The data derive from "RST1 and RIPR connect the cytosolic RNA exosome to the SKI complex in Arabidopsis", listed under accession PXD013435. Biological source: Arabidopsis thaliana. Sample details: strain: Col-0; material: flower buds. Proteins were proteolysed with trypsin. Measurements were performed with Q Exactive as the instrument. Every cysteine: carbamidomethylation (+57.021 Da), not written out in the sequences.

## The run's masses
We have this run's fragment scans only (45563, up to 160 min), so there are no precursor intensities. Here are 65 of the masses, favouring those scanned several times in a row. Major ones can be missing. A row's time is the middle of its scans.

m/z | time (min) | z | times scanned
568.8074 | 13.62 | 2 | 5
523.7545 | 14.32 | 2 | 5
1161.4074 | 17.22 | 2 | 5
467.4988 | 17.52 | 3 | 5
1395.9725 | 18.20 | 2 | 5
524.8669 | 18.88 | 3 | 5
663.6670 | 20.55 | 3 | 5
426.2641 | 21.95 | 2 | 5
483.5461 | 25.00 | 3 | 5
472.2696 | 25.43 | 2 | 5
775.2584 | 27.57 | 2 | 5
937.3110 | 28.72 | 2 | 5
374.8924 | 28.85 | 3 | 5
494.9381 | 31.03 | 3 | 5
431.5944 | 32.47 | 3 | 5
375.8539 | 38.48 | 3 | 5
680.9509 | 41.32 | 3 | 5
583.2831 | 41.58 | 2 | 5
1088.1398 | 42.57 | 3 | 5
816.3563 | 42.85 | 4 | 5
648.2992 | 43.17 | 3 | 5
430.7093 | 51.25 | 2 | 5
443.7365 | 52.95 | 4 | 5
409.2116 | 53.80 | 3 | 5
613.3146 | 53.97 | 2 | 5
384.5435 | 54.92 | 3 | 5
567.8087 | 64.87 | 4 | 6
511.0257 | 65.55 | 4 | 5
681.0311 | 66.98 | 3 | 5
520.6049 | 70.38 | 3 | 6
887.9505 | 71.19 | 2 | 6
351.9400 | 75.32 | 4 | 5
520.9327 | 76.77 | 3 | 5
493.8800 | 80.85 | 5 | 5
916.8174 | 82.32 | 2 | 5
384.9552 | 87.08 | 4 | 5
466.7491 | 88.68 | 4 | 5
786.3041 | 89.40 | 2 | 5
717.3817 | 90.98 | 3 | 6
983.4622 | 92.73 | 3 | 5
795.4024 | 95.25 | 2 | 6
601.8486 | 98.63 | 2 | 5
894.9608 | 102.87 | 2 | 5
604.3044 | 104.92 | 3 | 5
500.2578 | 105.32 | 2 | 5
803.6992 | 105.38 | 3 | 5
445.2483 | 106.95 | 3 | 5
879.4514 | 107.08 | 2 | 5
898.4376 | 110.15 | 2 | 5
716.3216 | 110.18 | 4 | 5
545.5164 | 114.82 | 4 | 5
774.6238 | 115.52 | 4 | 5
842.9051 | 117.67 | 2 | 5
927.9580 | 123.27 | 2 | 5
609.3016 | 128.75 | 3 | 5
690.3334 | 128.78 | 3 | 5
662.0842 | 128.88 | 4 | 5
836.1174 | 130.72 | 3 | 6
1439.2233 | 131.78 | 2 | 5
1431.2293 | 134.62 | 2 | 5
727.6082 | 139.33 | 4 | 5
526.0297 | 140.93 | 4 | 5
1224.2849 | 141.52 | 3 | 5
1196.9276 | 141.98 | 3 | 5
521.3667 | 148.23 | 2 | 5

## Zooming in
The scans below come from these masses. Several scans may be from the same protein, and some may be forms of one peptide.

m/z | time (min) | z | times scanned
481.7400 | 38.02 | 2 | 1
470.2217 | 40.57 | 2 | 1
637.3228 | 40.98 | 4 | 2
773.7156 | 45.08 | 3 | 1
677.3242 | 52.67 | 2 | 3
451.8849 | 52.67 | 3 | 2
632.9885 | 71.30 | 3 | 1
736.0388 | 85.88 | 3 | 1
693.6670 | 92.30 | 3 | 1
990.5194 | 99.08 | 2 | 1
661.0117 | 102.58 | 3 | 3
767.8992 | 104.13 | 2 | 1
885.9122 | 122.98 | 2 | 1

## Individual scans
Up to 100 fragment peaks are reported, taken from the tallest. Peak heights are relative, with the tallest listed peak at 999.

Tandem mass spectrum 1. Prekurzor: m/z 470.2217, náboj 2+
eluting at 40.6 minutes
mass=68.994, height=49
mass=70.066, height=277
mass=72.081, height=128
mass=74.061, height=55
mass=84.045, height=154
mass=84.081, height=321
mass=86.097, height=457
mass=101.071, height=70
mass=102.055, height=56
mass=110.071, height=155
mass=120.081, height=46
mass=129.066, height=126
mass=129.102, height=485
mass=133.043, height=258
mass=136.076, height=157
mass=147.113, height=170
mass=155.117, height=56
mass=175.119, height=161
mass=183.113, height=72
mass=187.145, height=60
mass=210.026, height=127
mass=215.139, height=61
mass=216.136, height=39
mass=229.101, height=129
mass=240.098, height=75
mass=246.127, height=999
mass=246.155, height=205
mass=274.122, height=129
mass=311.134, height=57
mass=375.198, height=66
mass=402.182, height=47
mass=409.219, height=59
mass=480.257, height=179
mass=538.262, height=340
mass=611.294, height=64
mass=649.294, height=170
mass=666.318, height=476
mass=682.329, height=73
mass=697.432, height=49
Rank 1: CLQYEAR [0.95]
Source protein: Serine/threonine-protein kinase BSK4 (BSK4, F4HU55) (or a close relative)
Matched peaks: 84.045 [imm(E-H2O)], 86.097 [imm(L/I)], 101.071 [imm(Q)], 102.055 [imm(E)], 133.043 [a1], 136.076 [imm(Y)], 175.119 [y1], 246.127 [a2], 246.155 [y2], 274.122 [b2], 375.198 [y3], 402.182 [b3], 538.262 [y4], 649.294 [y5-NH3], 666.318 [y5]

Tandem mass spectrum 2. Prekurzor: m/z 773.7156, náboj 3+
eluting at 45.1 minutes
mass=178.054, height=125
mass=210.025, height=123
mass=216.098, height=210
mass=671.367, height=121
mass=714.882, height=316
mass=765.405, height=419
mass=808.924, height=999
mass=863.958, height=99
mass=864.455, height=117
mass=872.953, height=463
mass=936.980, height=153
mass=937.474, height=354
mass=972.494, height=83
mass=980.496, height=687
Rank 1: GSSQSQQSTSTGSSTARPGLAAPR [0.90]
Source protein: Protein transport protein Sec61 subunit beta (AXX17_At5g59900, A0A178UKY9)
Matched peaks: 216.098 [int(SQ)], 671.367 [y14++], 714.882 [y15++], 765.405 [y16++], 808.924 [y17++], 872.953 [y18++], 936.980 [y19++], 980.496 [y20++]

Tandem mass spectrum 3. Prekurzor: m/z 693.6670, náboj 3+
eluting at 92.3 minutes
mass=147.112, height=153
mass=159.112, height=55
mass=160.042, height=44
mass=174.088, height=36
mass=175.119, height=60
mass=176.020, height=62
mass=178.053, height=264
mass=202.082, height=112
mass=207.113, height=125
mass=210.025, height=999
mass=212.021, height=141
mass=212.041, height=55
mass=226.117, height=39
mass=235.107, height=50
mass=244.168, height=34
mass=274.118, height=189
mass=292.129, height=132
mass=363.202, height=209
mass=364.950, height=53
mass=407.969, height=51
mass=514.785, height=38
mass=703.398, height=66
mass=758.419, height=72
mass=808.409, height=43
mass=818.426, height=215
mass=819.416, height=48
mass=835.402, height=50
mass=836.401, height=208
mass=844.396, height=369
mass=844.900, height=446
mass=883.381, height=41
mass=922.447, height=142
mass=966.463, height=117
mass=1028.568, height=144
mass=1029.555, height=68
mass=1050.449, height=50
Rank 1: NSEAQYKN[Deamidated]DPLDSENLLK [0.35]; else NSEAQYKNDPLDSENLLK as its M+1 isotope [0.25]; else NSEAQ[Deamidated]YKNDPLDSENLLK [0.10]
The 1 Da shift has two readings: isotope or deamidation.
Source protein: Mitochondrial import receptor subunit TOM20-2 (TOM20-2, P82873), if the peptide is right
Matched peaks, assuming the first: 147.112 [y1], 174.088 [a2], 202.082 [b2], 244.168 [y4++], 514.785 [y9++], 703.398 [y6], 818.426 [y7], 1028.568 [y9]

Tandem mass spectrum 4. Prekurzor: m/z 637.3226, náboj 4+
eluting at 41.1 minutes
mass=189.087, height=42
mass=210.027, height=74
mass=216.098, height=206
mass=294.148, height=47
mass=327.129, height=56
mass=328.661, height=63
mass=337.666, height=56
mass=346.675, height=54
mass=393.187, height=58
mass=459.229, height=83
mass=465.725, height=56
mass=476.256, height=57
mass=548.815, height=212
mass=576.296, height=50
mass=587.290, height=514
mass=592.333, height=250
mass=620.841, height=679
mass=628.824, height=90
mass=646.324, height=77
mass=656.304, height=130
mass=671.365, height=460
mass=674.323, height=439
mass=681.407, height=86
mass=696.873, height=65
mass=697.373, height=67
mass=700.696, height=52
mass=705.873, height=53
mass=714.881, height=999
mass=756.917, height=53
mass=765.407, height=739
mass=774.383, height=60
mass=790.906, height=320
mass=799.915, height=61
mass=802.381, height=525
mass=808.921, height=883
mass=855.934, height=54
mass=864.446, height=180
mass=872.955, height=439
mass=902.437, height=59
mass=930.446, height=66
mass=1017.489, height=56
Compared with scan 2, the neutral mass is about 227.14 Da heavier. Recurring here: that scan's y14++, y15++, y16++, y17++ and y18++.
Rank 1: ARGSSQSQQSTSTGSSTARPGLAAPR [0.90]
Source protein: Protein transport protein Sec61 subunit beta (AXX17_At5g59900, A0A178UKY9)
Matched peaks: 189.087 [int(ST)], 216.098 [int(SQ)], 294.148 [b6++], 328.661 [b7-H2O++], 337.666 [b7++], 393.187 [b8-NH3++], 459.229 [b5], 465.725 [b9++], 548.815 [y11++], 587.290 [b6], 592.333 [y12++], 620.841 [y13++], 646.324 [a7], 656.304 [b7-H2O], 671.365 [y14++], 674.323 [b7], 681.407 [y7], 705.873 [y15-H2O++], 714.881 [y15++], 765.407 [y16++], 774.383 [a8], 799.915 [y17-H2O++], 802.381 [b8], 808.921 [y17++], 864.446 [y18-NH3++], 872.955 [y18++], 930.446 [b9]

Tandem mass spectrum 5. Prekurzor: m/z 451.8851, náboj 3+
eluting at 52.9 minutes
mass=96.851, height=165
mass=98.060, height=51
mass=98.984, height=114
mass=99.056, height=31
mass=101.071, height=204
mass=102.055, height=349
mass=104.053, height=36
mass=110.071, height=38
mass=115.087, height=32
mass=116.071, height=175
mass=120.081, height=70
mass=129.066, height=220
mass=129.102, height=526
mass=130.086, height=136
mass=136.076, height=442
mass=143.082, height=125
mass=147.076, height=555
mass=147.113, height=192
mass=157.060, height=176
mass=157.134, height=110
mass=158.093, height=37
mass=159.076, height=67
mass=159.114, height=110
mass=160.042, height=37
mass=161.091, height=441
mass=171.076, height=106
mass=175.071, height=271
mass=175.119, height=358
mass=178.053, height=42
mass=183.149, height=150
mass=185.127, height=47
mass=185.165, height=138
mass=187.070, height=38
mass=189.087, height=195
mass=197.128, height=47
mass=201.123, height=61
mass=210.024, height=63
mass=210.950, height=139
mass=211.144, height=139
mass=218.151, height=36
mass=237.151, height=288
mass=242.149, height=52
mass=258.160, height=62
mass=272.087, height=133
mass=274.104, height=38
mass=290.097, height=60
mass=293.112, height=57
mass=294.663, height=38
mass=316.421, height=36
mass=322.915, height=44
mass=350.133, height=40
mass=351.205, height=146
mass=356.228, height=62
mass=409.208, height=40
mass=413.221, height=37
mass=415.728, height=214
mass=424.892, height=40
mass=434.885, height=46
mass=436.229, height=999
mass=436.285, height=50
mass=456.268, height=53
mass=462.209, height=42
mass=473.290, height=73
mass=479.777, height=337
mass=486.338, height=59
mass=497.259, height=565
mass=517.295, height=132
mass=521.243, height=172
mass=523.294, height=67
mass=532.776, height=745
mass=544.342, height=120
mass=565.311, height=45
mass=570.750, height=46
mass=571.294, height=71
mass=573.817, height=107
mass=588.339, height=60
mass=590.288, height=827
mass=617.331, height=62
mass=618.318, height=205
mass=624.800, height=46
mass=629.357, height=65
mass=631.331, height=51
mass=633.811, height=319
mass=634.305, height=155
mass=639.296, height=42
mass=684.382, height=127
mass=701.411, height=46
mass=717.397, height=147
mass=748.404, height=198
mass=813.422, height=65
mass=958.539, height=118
Rank 1: SSDAYELDAARR [0.99]
Source protein: Cationic amino acid transporter 8, vacuolar (CAT8, Q9SHH0)
Matched peaks: 102.055 [imm(E)], 115.087 [int(AA-CO)], 136.076 [imm(Y)], 143.082 [int(AA)], 147.076 [a2], 157.060 [b2-H2O], 158.093 [y1-NH3], 159.076 [int(DA-CO)], 175.071 [b2], 175.119 [y1], 187.070 [int(DA)], 237.151 [y4++], 272.087 [b3-H2O], 274.104 [int(SDA)], 290.097 [b3], 293.112 [int(YE)], 294.663 [y5++], 350.133 [int(DAY)], 351.205 [y6++], 415.728 [y7++], 456.268 [y4-NH3], 473.290 [y4], 497.259 [y8++], 532.776 [y9++], 571.294 [y5-NH3], 590.288 [y10++], 624.800 [y11-H2O++], 633.811 [y11++], 684.382 [y6-NH3], 701.411 [y6], 813.422 [y7-NH3]

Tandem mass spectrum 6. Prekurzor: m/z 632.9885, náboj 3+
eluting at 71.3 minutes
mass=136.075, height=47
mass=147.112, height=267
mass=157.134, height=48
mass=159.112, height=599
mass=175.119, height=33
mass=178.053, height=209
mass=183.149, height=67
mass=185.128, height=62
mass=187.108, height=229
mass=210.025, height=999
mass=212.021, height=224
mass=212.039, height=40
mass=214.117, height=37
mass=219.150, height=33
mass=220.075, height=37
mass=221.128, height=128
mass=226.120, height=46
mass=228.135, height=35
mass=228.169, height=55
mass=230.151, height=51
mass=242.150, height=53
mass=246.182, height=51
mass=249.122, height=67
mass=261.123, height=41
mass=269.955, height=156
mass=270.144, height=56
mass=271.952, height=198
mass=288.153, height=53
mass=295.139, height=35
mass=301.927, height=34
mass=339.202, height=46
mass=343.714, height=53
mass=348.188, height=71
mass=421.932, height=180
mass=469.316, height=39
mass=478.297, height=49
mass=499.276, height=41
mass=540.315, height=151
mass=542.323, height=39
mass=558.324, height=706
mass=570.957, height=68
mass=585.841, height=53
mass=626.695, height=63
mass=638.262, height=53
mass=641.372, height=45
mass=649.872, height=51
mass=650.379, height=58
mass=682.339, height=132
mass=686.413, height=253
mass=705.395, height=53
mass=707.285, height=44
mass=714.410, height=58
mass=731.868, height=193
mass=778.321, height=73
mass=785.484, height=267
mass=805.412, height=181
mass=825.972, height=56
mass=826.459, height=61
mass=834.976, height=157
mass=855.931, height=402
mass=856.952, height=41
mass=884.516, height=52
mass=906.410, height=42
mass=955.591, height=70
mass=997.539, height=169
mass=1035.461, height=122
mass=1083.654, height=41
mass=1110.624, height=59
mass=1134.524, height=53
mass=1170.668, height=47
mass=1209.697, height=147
Rank 1: SVTFVTKVEKAEDDSNK [0.99]
Source protein: Nitrilase 1 (NIT1, P32961)
Matched peaks: 147.112 [y1], 159.112 [a2], 187.108 [b2], 270.144 [b3-H2O], 288.153 [b3], 348.188 [y3], 570.957 [y15+++], 682.339 [y12++], 707.285 [y6], 731.868 [y13++], 778.321 [y7], 805.412 [y14++], 855.931 [y15++], 906.410 [y8], 1035.461 [y9], 1134.524 [y10]

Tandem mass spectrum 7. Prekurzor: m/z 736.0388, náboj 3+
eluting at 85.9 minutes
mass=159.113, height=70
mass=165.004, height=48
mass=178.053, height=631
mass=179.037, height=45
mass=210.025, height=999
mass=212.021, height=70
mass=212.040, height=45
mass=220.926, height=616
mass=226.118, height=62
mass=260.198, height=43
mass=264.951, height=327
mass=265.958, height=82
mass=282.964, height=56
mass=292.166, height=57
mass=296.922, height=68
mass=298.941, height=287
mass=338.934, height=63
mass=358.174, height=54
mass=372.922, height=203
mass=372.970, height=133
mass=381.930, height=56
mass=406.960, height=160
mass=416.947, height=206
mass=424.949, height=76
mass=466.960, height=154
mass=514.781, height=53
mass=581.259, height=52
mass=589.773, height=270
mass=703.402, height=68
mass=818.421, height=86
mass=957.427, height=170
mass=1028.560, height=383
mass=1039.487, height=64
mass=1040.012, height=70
Rank 1: KNSEAQYKNDPLDSENLLK [0.90]
Source protein: Mitochondrial import receptor subunit TOM20-2 (TOM20-2, P82873)
Matched peaks: 226.118 [b2-NH3], 260.198 [y2], 514.781 [y9++], 581.259 [b10-NH3++], 589.773 [b10++], 703.402 [y6], 818.421 [y7], 1028.560 [y9], 1039.487 [y18++]

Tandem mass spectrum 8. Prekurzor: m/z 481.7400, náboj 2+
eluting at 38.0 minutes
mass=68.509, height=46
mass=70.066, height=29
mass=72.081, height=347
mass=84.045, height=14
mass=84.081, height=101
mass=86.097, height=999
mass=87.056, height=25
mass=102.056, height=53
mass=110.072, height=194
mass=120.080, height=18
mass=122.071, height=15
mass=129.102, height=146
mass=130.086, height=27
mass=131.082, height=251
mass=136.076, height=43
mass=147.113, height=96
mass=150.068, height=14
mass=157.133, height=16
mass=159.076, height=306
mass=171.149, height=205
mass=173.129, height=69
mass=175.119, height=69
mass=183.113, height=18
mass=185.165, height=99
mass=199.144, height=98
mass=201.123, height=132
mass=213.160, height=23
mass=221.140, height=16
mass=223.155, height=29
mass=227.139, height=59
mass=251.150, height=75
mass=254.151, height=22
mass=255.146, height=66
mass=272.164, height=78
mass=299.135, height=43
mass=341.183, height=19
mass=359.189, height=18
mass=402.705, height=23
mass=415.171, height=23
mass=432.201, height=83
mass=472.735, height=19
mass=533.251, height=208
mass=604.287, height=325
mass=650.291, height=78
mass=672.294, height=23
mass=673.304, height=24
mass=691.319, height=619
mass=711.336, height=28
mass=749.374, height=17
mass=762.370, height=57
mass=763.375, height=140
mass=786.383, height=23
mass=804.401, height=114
Rank 1: SALSATCPR [0.99]
Source protein: Cationic amino acid transporter 8, vacuolar (CAT8, Q9SHH0)
Matched peaks: 70.066 [imm(P)], 86.097 [imm(L/I)], 131.082 [a2], 159.076 [b2], 173.129 [int(LS-CO)], 175.119 [y1], 183.113 [int(LS-H2O)], 201.123 [int(LS)], 254.151 [b3-H2O], 255.146 [y2-NH3], 272.164 [b3], 341.183 [b4-H2O], 359.189 [b4], 402.705 [y7++], 415.171 [y3-NH3], 432.201 [y3], 472.735 [parent-H2O++], 533.251 [y4], 604.287 [y5], 673.304 [b7-H2O], 786.383 [y7-H2O], 804.401 [y7]

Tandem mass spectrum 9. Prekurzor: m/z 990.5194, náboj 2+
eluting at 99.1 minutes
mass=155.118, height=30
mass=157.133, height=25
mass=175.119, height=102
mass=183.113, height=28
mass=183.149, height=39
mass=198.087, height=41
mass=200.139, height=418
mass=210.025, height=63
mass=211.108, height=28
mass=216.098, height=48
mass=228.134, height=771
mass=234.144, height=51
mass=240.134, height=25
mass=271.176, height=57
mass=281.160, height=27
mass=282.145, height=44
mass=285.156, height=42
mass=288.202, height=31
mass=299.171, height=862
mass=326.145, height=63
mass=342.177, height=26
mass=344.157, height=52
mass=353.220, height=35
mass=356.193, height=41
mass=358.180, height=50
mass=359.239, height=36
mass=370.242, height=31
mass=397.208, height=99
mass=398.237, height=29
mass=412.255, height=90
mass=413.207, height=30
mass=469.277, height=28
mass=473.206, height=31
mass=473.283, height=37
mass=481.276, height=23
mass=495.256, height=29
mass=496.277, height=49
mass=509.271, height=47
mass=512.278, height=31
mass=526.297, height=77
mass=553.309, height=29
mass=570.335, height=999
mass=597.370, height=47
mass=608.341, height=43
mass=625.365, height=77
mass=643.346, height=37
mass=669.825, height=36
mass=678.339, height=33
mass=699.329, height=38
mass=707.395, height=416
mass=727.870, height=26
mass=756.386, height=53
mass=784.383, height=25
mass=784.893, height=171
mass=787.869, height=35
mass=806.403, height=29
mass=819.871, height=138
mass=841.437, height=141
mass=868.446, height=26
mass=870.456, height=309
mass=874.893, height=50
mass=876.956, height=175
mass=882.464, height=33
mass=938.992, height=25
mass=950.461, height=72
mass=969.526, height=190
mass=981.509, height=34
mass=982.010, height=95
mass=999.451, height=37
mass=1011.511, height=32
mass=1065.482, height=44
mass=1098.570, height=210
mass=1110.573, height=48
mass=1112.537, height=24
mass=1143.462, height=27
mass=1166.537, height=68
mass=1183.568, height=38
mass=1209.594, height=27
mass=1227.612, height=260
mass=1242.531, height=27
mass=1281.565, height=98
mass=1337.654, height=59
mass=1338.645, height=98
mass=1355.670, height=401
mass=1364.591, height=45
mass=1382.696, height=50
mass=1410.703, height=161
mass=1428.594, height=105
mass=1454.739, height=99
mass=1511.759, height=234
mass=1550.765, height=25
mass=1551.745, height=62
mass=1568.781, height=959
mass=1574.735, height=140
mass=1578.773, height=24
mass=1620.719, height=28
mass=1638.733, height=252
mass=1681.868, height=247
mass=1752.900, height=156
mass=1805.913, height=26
Rank 1: NIAIGGVQEEVYHPNALR [0.99]
Source protein: Aquaporin TIP1-2 (TIP1-2, Q41963)
Matched peaks: 175.119 [y1], 200.139 [a2], 211.108 [b2-NH3], 228.134 [b2], 271.176 [a3], 281.160 [b3-H2O], 282.145 [b3-NH3], 285.156 [int(GVQ)], 288.202 [y2], 299.171 [b3], 342.177 [int(GGVQ)], 359.239 [y3], 412.255 [b4], 469.277 [b5], 473.283 [y4], 509.271 [b6-NH3], 526.297 [b6], 553.309 [y5-NH3], 570.335 [y5], 597.370 [a7], 608.341 [b7-NH3], 625.365 [b7], 669.825 [y11-NH3++], 678.339 [y11++], 707.395 [y6], 727.870 [y12++], 756.386 [y13++], 784.893 [y14++], 841.437 [y15++], 868.446 [y16-NH3++], 870.456 [y7], 876.956 [y16++], 882.464 [b9], 969.526 [y8], 981.509 [parent-H2O++], 982.010 [parent-NH3++], 1011.511 [b10], 1098.570 [y9], 1110.573 [b11], 1209.594 [y10-H2O], 1227.612 [y10], 1337.654 [y11-H2O], 1338.645 [y11-NH3], 1355.670 [y11], 1410.703 [b13], 1454.739 [y12], 1511.759 [y13], 1550.765 [y14-H2O], 1551.745 [y14-NH3], 1568.781 [y14], 1681.868 [y15], 1752.900 [y16], 1805.913 [b17]

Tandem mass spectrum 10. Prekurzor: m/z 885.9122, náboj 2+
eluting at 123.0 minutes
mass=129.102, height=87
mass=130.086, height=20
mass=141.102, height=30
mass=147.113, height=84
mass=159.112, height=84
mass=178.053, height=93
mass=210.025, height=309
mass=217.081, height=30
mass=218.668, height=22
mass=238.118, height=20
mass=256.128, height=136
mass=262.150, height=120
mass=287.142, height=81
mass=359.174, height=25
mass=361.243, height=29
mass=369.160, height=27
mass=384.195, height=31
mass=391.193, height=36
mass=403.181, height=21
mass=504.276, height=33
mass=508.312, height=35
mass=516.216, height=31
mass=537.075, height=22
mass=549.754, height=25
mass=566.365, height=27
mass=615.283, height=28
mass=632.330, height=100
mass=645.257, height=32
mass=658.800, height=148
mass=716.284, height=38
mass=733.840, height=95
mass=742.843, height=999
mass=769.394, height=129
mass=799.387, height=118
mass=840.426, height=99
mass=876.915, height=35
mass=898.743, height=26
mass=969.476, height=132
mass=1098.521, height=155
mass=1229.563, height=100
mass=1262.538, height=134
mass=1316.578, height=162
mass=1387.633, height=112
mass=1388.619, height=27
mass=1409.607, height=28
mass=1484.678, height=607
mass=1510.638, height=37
Rank 1: [Acetyl]-MIPASMEEAHQLESR [0.99]
Source protein: Cationic amino acid transporter 8, vacuolar (CAT8, Q9SHH0)
Matched peaks: 217.081 [int(ES)], 238.118 [int(PAS-H2O)], 256.128 [int(PAS)], 262.150 [y2], 287.142 [b2], 384.195 [b3], 391.193 [y3], 504.276 [y4], 516.216 [int(PASME)], 549.754 [y9++], 615.283 [y10++], 632.330 [y5], 645.257 [int(PASMEE)], 658.800 [y11++], 733.840 [y13-H2O++], 742.843 [y13++], 769.394 [y6], 799.387 [y14++], 840.426 [y7], 876.915 [parent-H2O++], 969.476 [y8], 1098.521 [y9], 1229.563 [y10], 1316.578 [y11], 1387.633 [y12], 1484.678 [y13]

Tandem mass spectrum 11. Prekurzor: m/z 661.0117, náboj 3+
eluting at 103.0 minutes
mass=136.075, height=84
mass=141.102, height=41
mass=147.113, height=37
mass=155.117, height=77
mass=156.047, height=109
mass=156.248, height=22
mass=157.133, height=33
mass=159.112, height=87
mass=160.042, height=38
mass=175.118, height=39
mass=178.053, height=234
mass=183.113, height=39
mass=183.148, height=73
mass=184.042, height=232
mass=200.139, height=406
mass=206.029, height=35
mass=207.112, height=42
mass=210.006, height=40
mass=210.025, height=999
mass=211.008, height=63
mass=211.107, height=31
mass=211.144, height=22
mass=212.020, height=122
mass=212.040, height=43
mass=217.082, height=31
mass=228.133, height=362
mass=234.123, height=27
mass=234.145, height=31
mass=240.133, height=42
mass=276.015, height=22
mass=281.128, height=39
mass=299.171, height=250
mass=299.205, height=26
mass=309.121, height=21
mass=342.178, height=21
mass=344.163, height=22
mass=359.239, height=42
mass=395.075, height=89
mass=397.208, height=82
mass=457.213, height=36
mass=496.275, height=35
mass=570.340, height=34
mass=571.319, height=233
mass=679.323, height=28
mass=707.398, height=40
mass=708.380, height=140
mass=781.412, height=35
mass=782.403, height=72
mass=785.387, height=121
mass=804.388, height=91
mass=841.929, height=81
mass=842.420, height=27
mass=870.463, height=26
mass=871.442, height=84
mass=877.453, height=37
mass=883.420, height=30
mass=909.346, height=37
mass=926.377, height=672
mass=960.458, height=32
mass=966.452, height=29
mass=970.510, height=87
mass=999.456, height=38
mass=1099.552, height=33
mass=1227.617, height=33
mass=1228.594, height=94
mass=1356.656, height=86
Compared with scan 9, the neutral mass is about 0.99 Da heavier. The peaks in common include scan 9's b2, b3, y1 and y3. Moved by the same mass: scan 9's y5 to 571.319, y6 to 708.380, y7 to 871.442, y8 to 970.510, y9 to 1099.552.
Rank 1: NIAIGGVQEEVYHPN[Deamidated]ALR [0.98]
Source protein: Aquaporin TIP1-2 (TIP1-2, Q41963)
Matched peaks: 136.075 [imm(Y)], 175.118 [y1], 200.139 [a2], 211.107 [b2-NH3], 228.133 [b2], 299.171 [b3], 342.178 [int(GGVQ)], 359.239 [y3], 397.208 [int(PN[Deamidated]AL)], 571.319 [y5], 708.380 [y6], 785.387 [y14++], 841.929 [y15++], 871.442 [y7], 877.453 [y16++], 970.510 [y8], 1099.552 [y9], 1228.594 [y10], 1356.656 [y11]

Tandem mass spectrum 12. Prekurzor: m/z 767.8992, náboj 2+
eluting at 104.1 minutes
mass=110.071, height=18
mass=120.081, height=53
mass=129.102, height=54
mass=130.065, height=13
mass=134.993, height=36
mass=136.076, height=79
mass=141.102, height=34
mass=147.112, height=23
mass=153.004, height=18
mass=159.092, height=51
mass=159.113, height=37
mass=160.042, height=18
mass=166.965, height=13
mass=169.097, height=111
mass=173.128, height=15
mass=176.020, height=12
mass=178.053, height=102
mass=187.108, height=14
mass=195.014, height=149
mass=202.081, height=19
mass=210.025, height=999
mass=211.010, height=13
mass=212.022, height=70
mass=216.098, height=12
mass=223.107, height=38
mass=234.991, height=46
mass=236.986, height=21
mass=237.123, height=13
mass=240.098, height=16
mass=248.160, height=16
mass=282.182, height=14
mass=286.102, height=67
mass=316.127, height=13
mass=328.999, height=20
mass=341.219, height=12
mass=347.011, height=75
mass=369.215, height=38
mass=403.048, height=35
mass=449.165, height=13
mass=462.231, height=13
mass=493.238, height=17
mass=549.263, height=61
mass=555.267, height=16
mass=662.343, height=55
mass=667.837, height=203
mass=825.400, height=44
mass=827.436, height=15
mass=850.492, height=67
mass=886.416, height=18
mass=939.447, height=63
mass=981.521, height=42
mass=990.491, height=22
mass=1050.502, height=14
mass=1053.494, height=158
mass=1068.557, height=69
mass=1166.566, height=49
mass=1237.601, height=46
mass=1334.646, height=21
Rank 1: LSPAINNYLSEASR [0.99]
Source protein: Guanine nucleotide exchange factor SPIKE 1 (SPK1, Q8SAB7)
Matched peaks: 136.076 [imm(Y)], 173.128 [a2], 282.182 [int(PAI)], 341.219 [a4], 369.215 [b4], 462.231 [y4], 549.263 [y5], 662.343 [y6], 667.837 [y12++], 825.400 [y7], 939.447 [y8], 1053.494 [y9], 1166.566 [y10], 1237.601 [y11], 1334.646 [y12]

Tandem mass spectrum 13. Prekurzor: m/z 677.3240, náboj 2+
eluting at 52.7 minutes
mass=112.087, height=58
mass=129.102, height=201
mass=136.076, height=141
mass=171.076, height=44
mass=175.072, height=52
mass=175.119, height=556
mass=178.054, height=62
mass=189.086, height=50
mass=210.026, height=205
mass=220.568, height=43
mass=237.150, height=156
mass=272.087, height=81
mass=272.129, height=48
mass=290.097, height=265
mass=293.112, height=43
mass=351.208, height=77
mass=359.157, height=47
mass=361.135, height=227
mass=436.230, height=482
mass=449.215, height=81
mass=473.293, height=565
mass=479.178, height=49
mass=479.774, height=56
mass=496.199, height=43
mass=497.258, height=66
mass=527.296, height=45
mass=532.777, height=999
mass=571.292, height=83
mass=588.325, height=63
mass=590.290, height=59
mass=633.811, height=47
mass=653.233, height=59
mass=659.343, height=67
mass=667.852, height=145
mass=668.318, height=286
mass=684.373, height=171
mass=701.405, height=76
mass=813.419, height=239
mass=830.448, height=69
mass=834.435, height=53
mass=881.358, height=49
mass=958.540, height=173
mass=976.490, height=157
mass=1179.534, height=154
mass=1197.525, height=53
Same neutral mass as scan 5, at another charge and at about the same time. Recurring here: scan 5's y1, y4, y6, y6++, y8++, y9++, y10++ and y11++.
Rank 1: SSDAYELDAARR [0.99]
Source protein: Cationic amino acid transporter 8, vacuolar (CAT8, Q9SHH0)
Matched peaks: 112.087 [imm(R-NH3)], 136.076 [imm(Y)], 175.072 [b2], 175.119 [y1], 272.087 [b3-H2O], 290.097 [b3], 293.112 [int(YE)], 351.208 [y6++], 361.135 [b4], 473.293 [y4], 479.178 [int(DAYE)], 497.258 [y8++], 532.777 [y9++], 571.292 [y5-NH3], 588.325 [y5], 590.290 [y10++], 633.811 [y11++], 653.233 [b6], 668.318 [parent-H2O++], 684.373 [y6-NH3], 701.405 [y6], 813.419 [y7-NH3], 830.448 [y7], 881.358 [b8], 976.490 [y8-NH3], 1179.534 [b11]

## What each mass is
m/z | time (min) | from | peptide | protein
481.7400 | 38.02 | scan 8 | SALSATCPR | CAT8
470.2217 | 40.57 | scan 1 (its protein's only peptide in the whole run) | CLQYEAR | BSK4 (or a close relative) (rests on one peptide)
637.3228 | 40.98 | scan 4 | ARGSSQSQQSTSTGSSTARPGLAAPR | Protein transport protein Sec61 subunit beta (A0A178UKY9)
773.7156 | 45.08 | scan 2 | GSSQSQQSTSTGSSTARPGLAAPR | Protein transport protein Sec61 subunit beta (A0A178UKY9)
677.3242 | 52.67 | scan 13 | SSDAYELDAARR | CAT8
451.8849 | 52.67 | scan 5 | SSDAYELDAARR | CAT8
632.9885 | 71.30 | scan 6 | SVTFVTKVEKAEDDSNK | NIT1
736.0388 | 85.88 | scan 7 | KNSEAQYKNDPLDSENLLK | TOM20-2
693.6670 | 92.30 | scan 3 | NSEAQYKN[Deamidated]DPLDSENLLK (only a guess) | TOM20-2, if the peptide is right
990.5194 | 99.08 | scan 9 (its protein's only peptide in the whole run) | NIAIGGVQEEVYHPNALR | TIP1-2 (rests on one peptide)
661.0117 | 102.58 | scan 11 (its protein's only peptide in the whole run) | NIAIGGVQEEVYHPN[Deamidated]ALR | TIP1-2 (rests on one peptide)
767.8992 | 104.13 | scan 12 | LSPAINNYLSEASR | SPK1
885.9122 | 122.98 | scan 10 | [Acetyl]-MIPASMEEAHQLESR | CAT8

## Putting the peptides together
- Scans 2 and 4: 2 peptides of Protein transport protein Sec61 subunit beta (AXX17_At5g59900, A0A178UKY9). These scans cover residues 2-27 of its 109 residues.
- Scans 5, 8, 10 and 13: 3 peptides of Cationic amino acid transporter 8, vacuolar (CAT8, Q9SHH0). These scans cover residues 1-15, 47-55 and 64-75 of its 590 residues.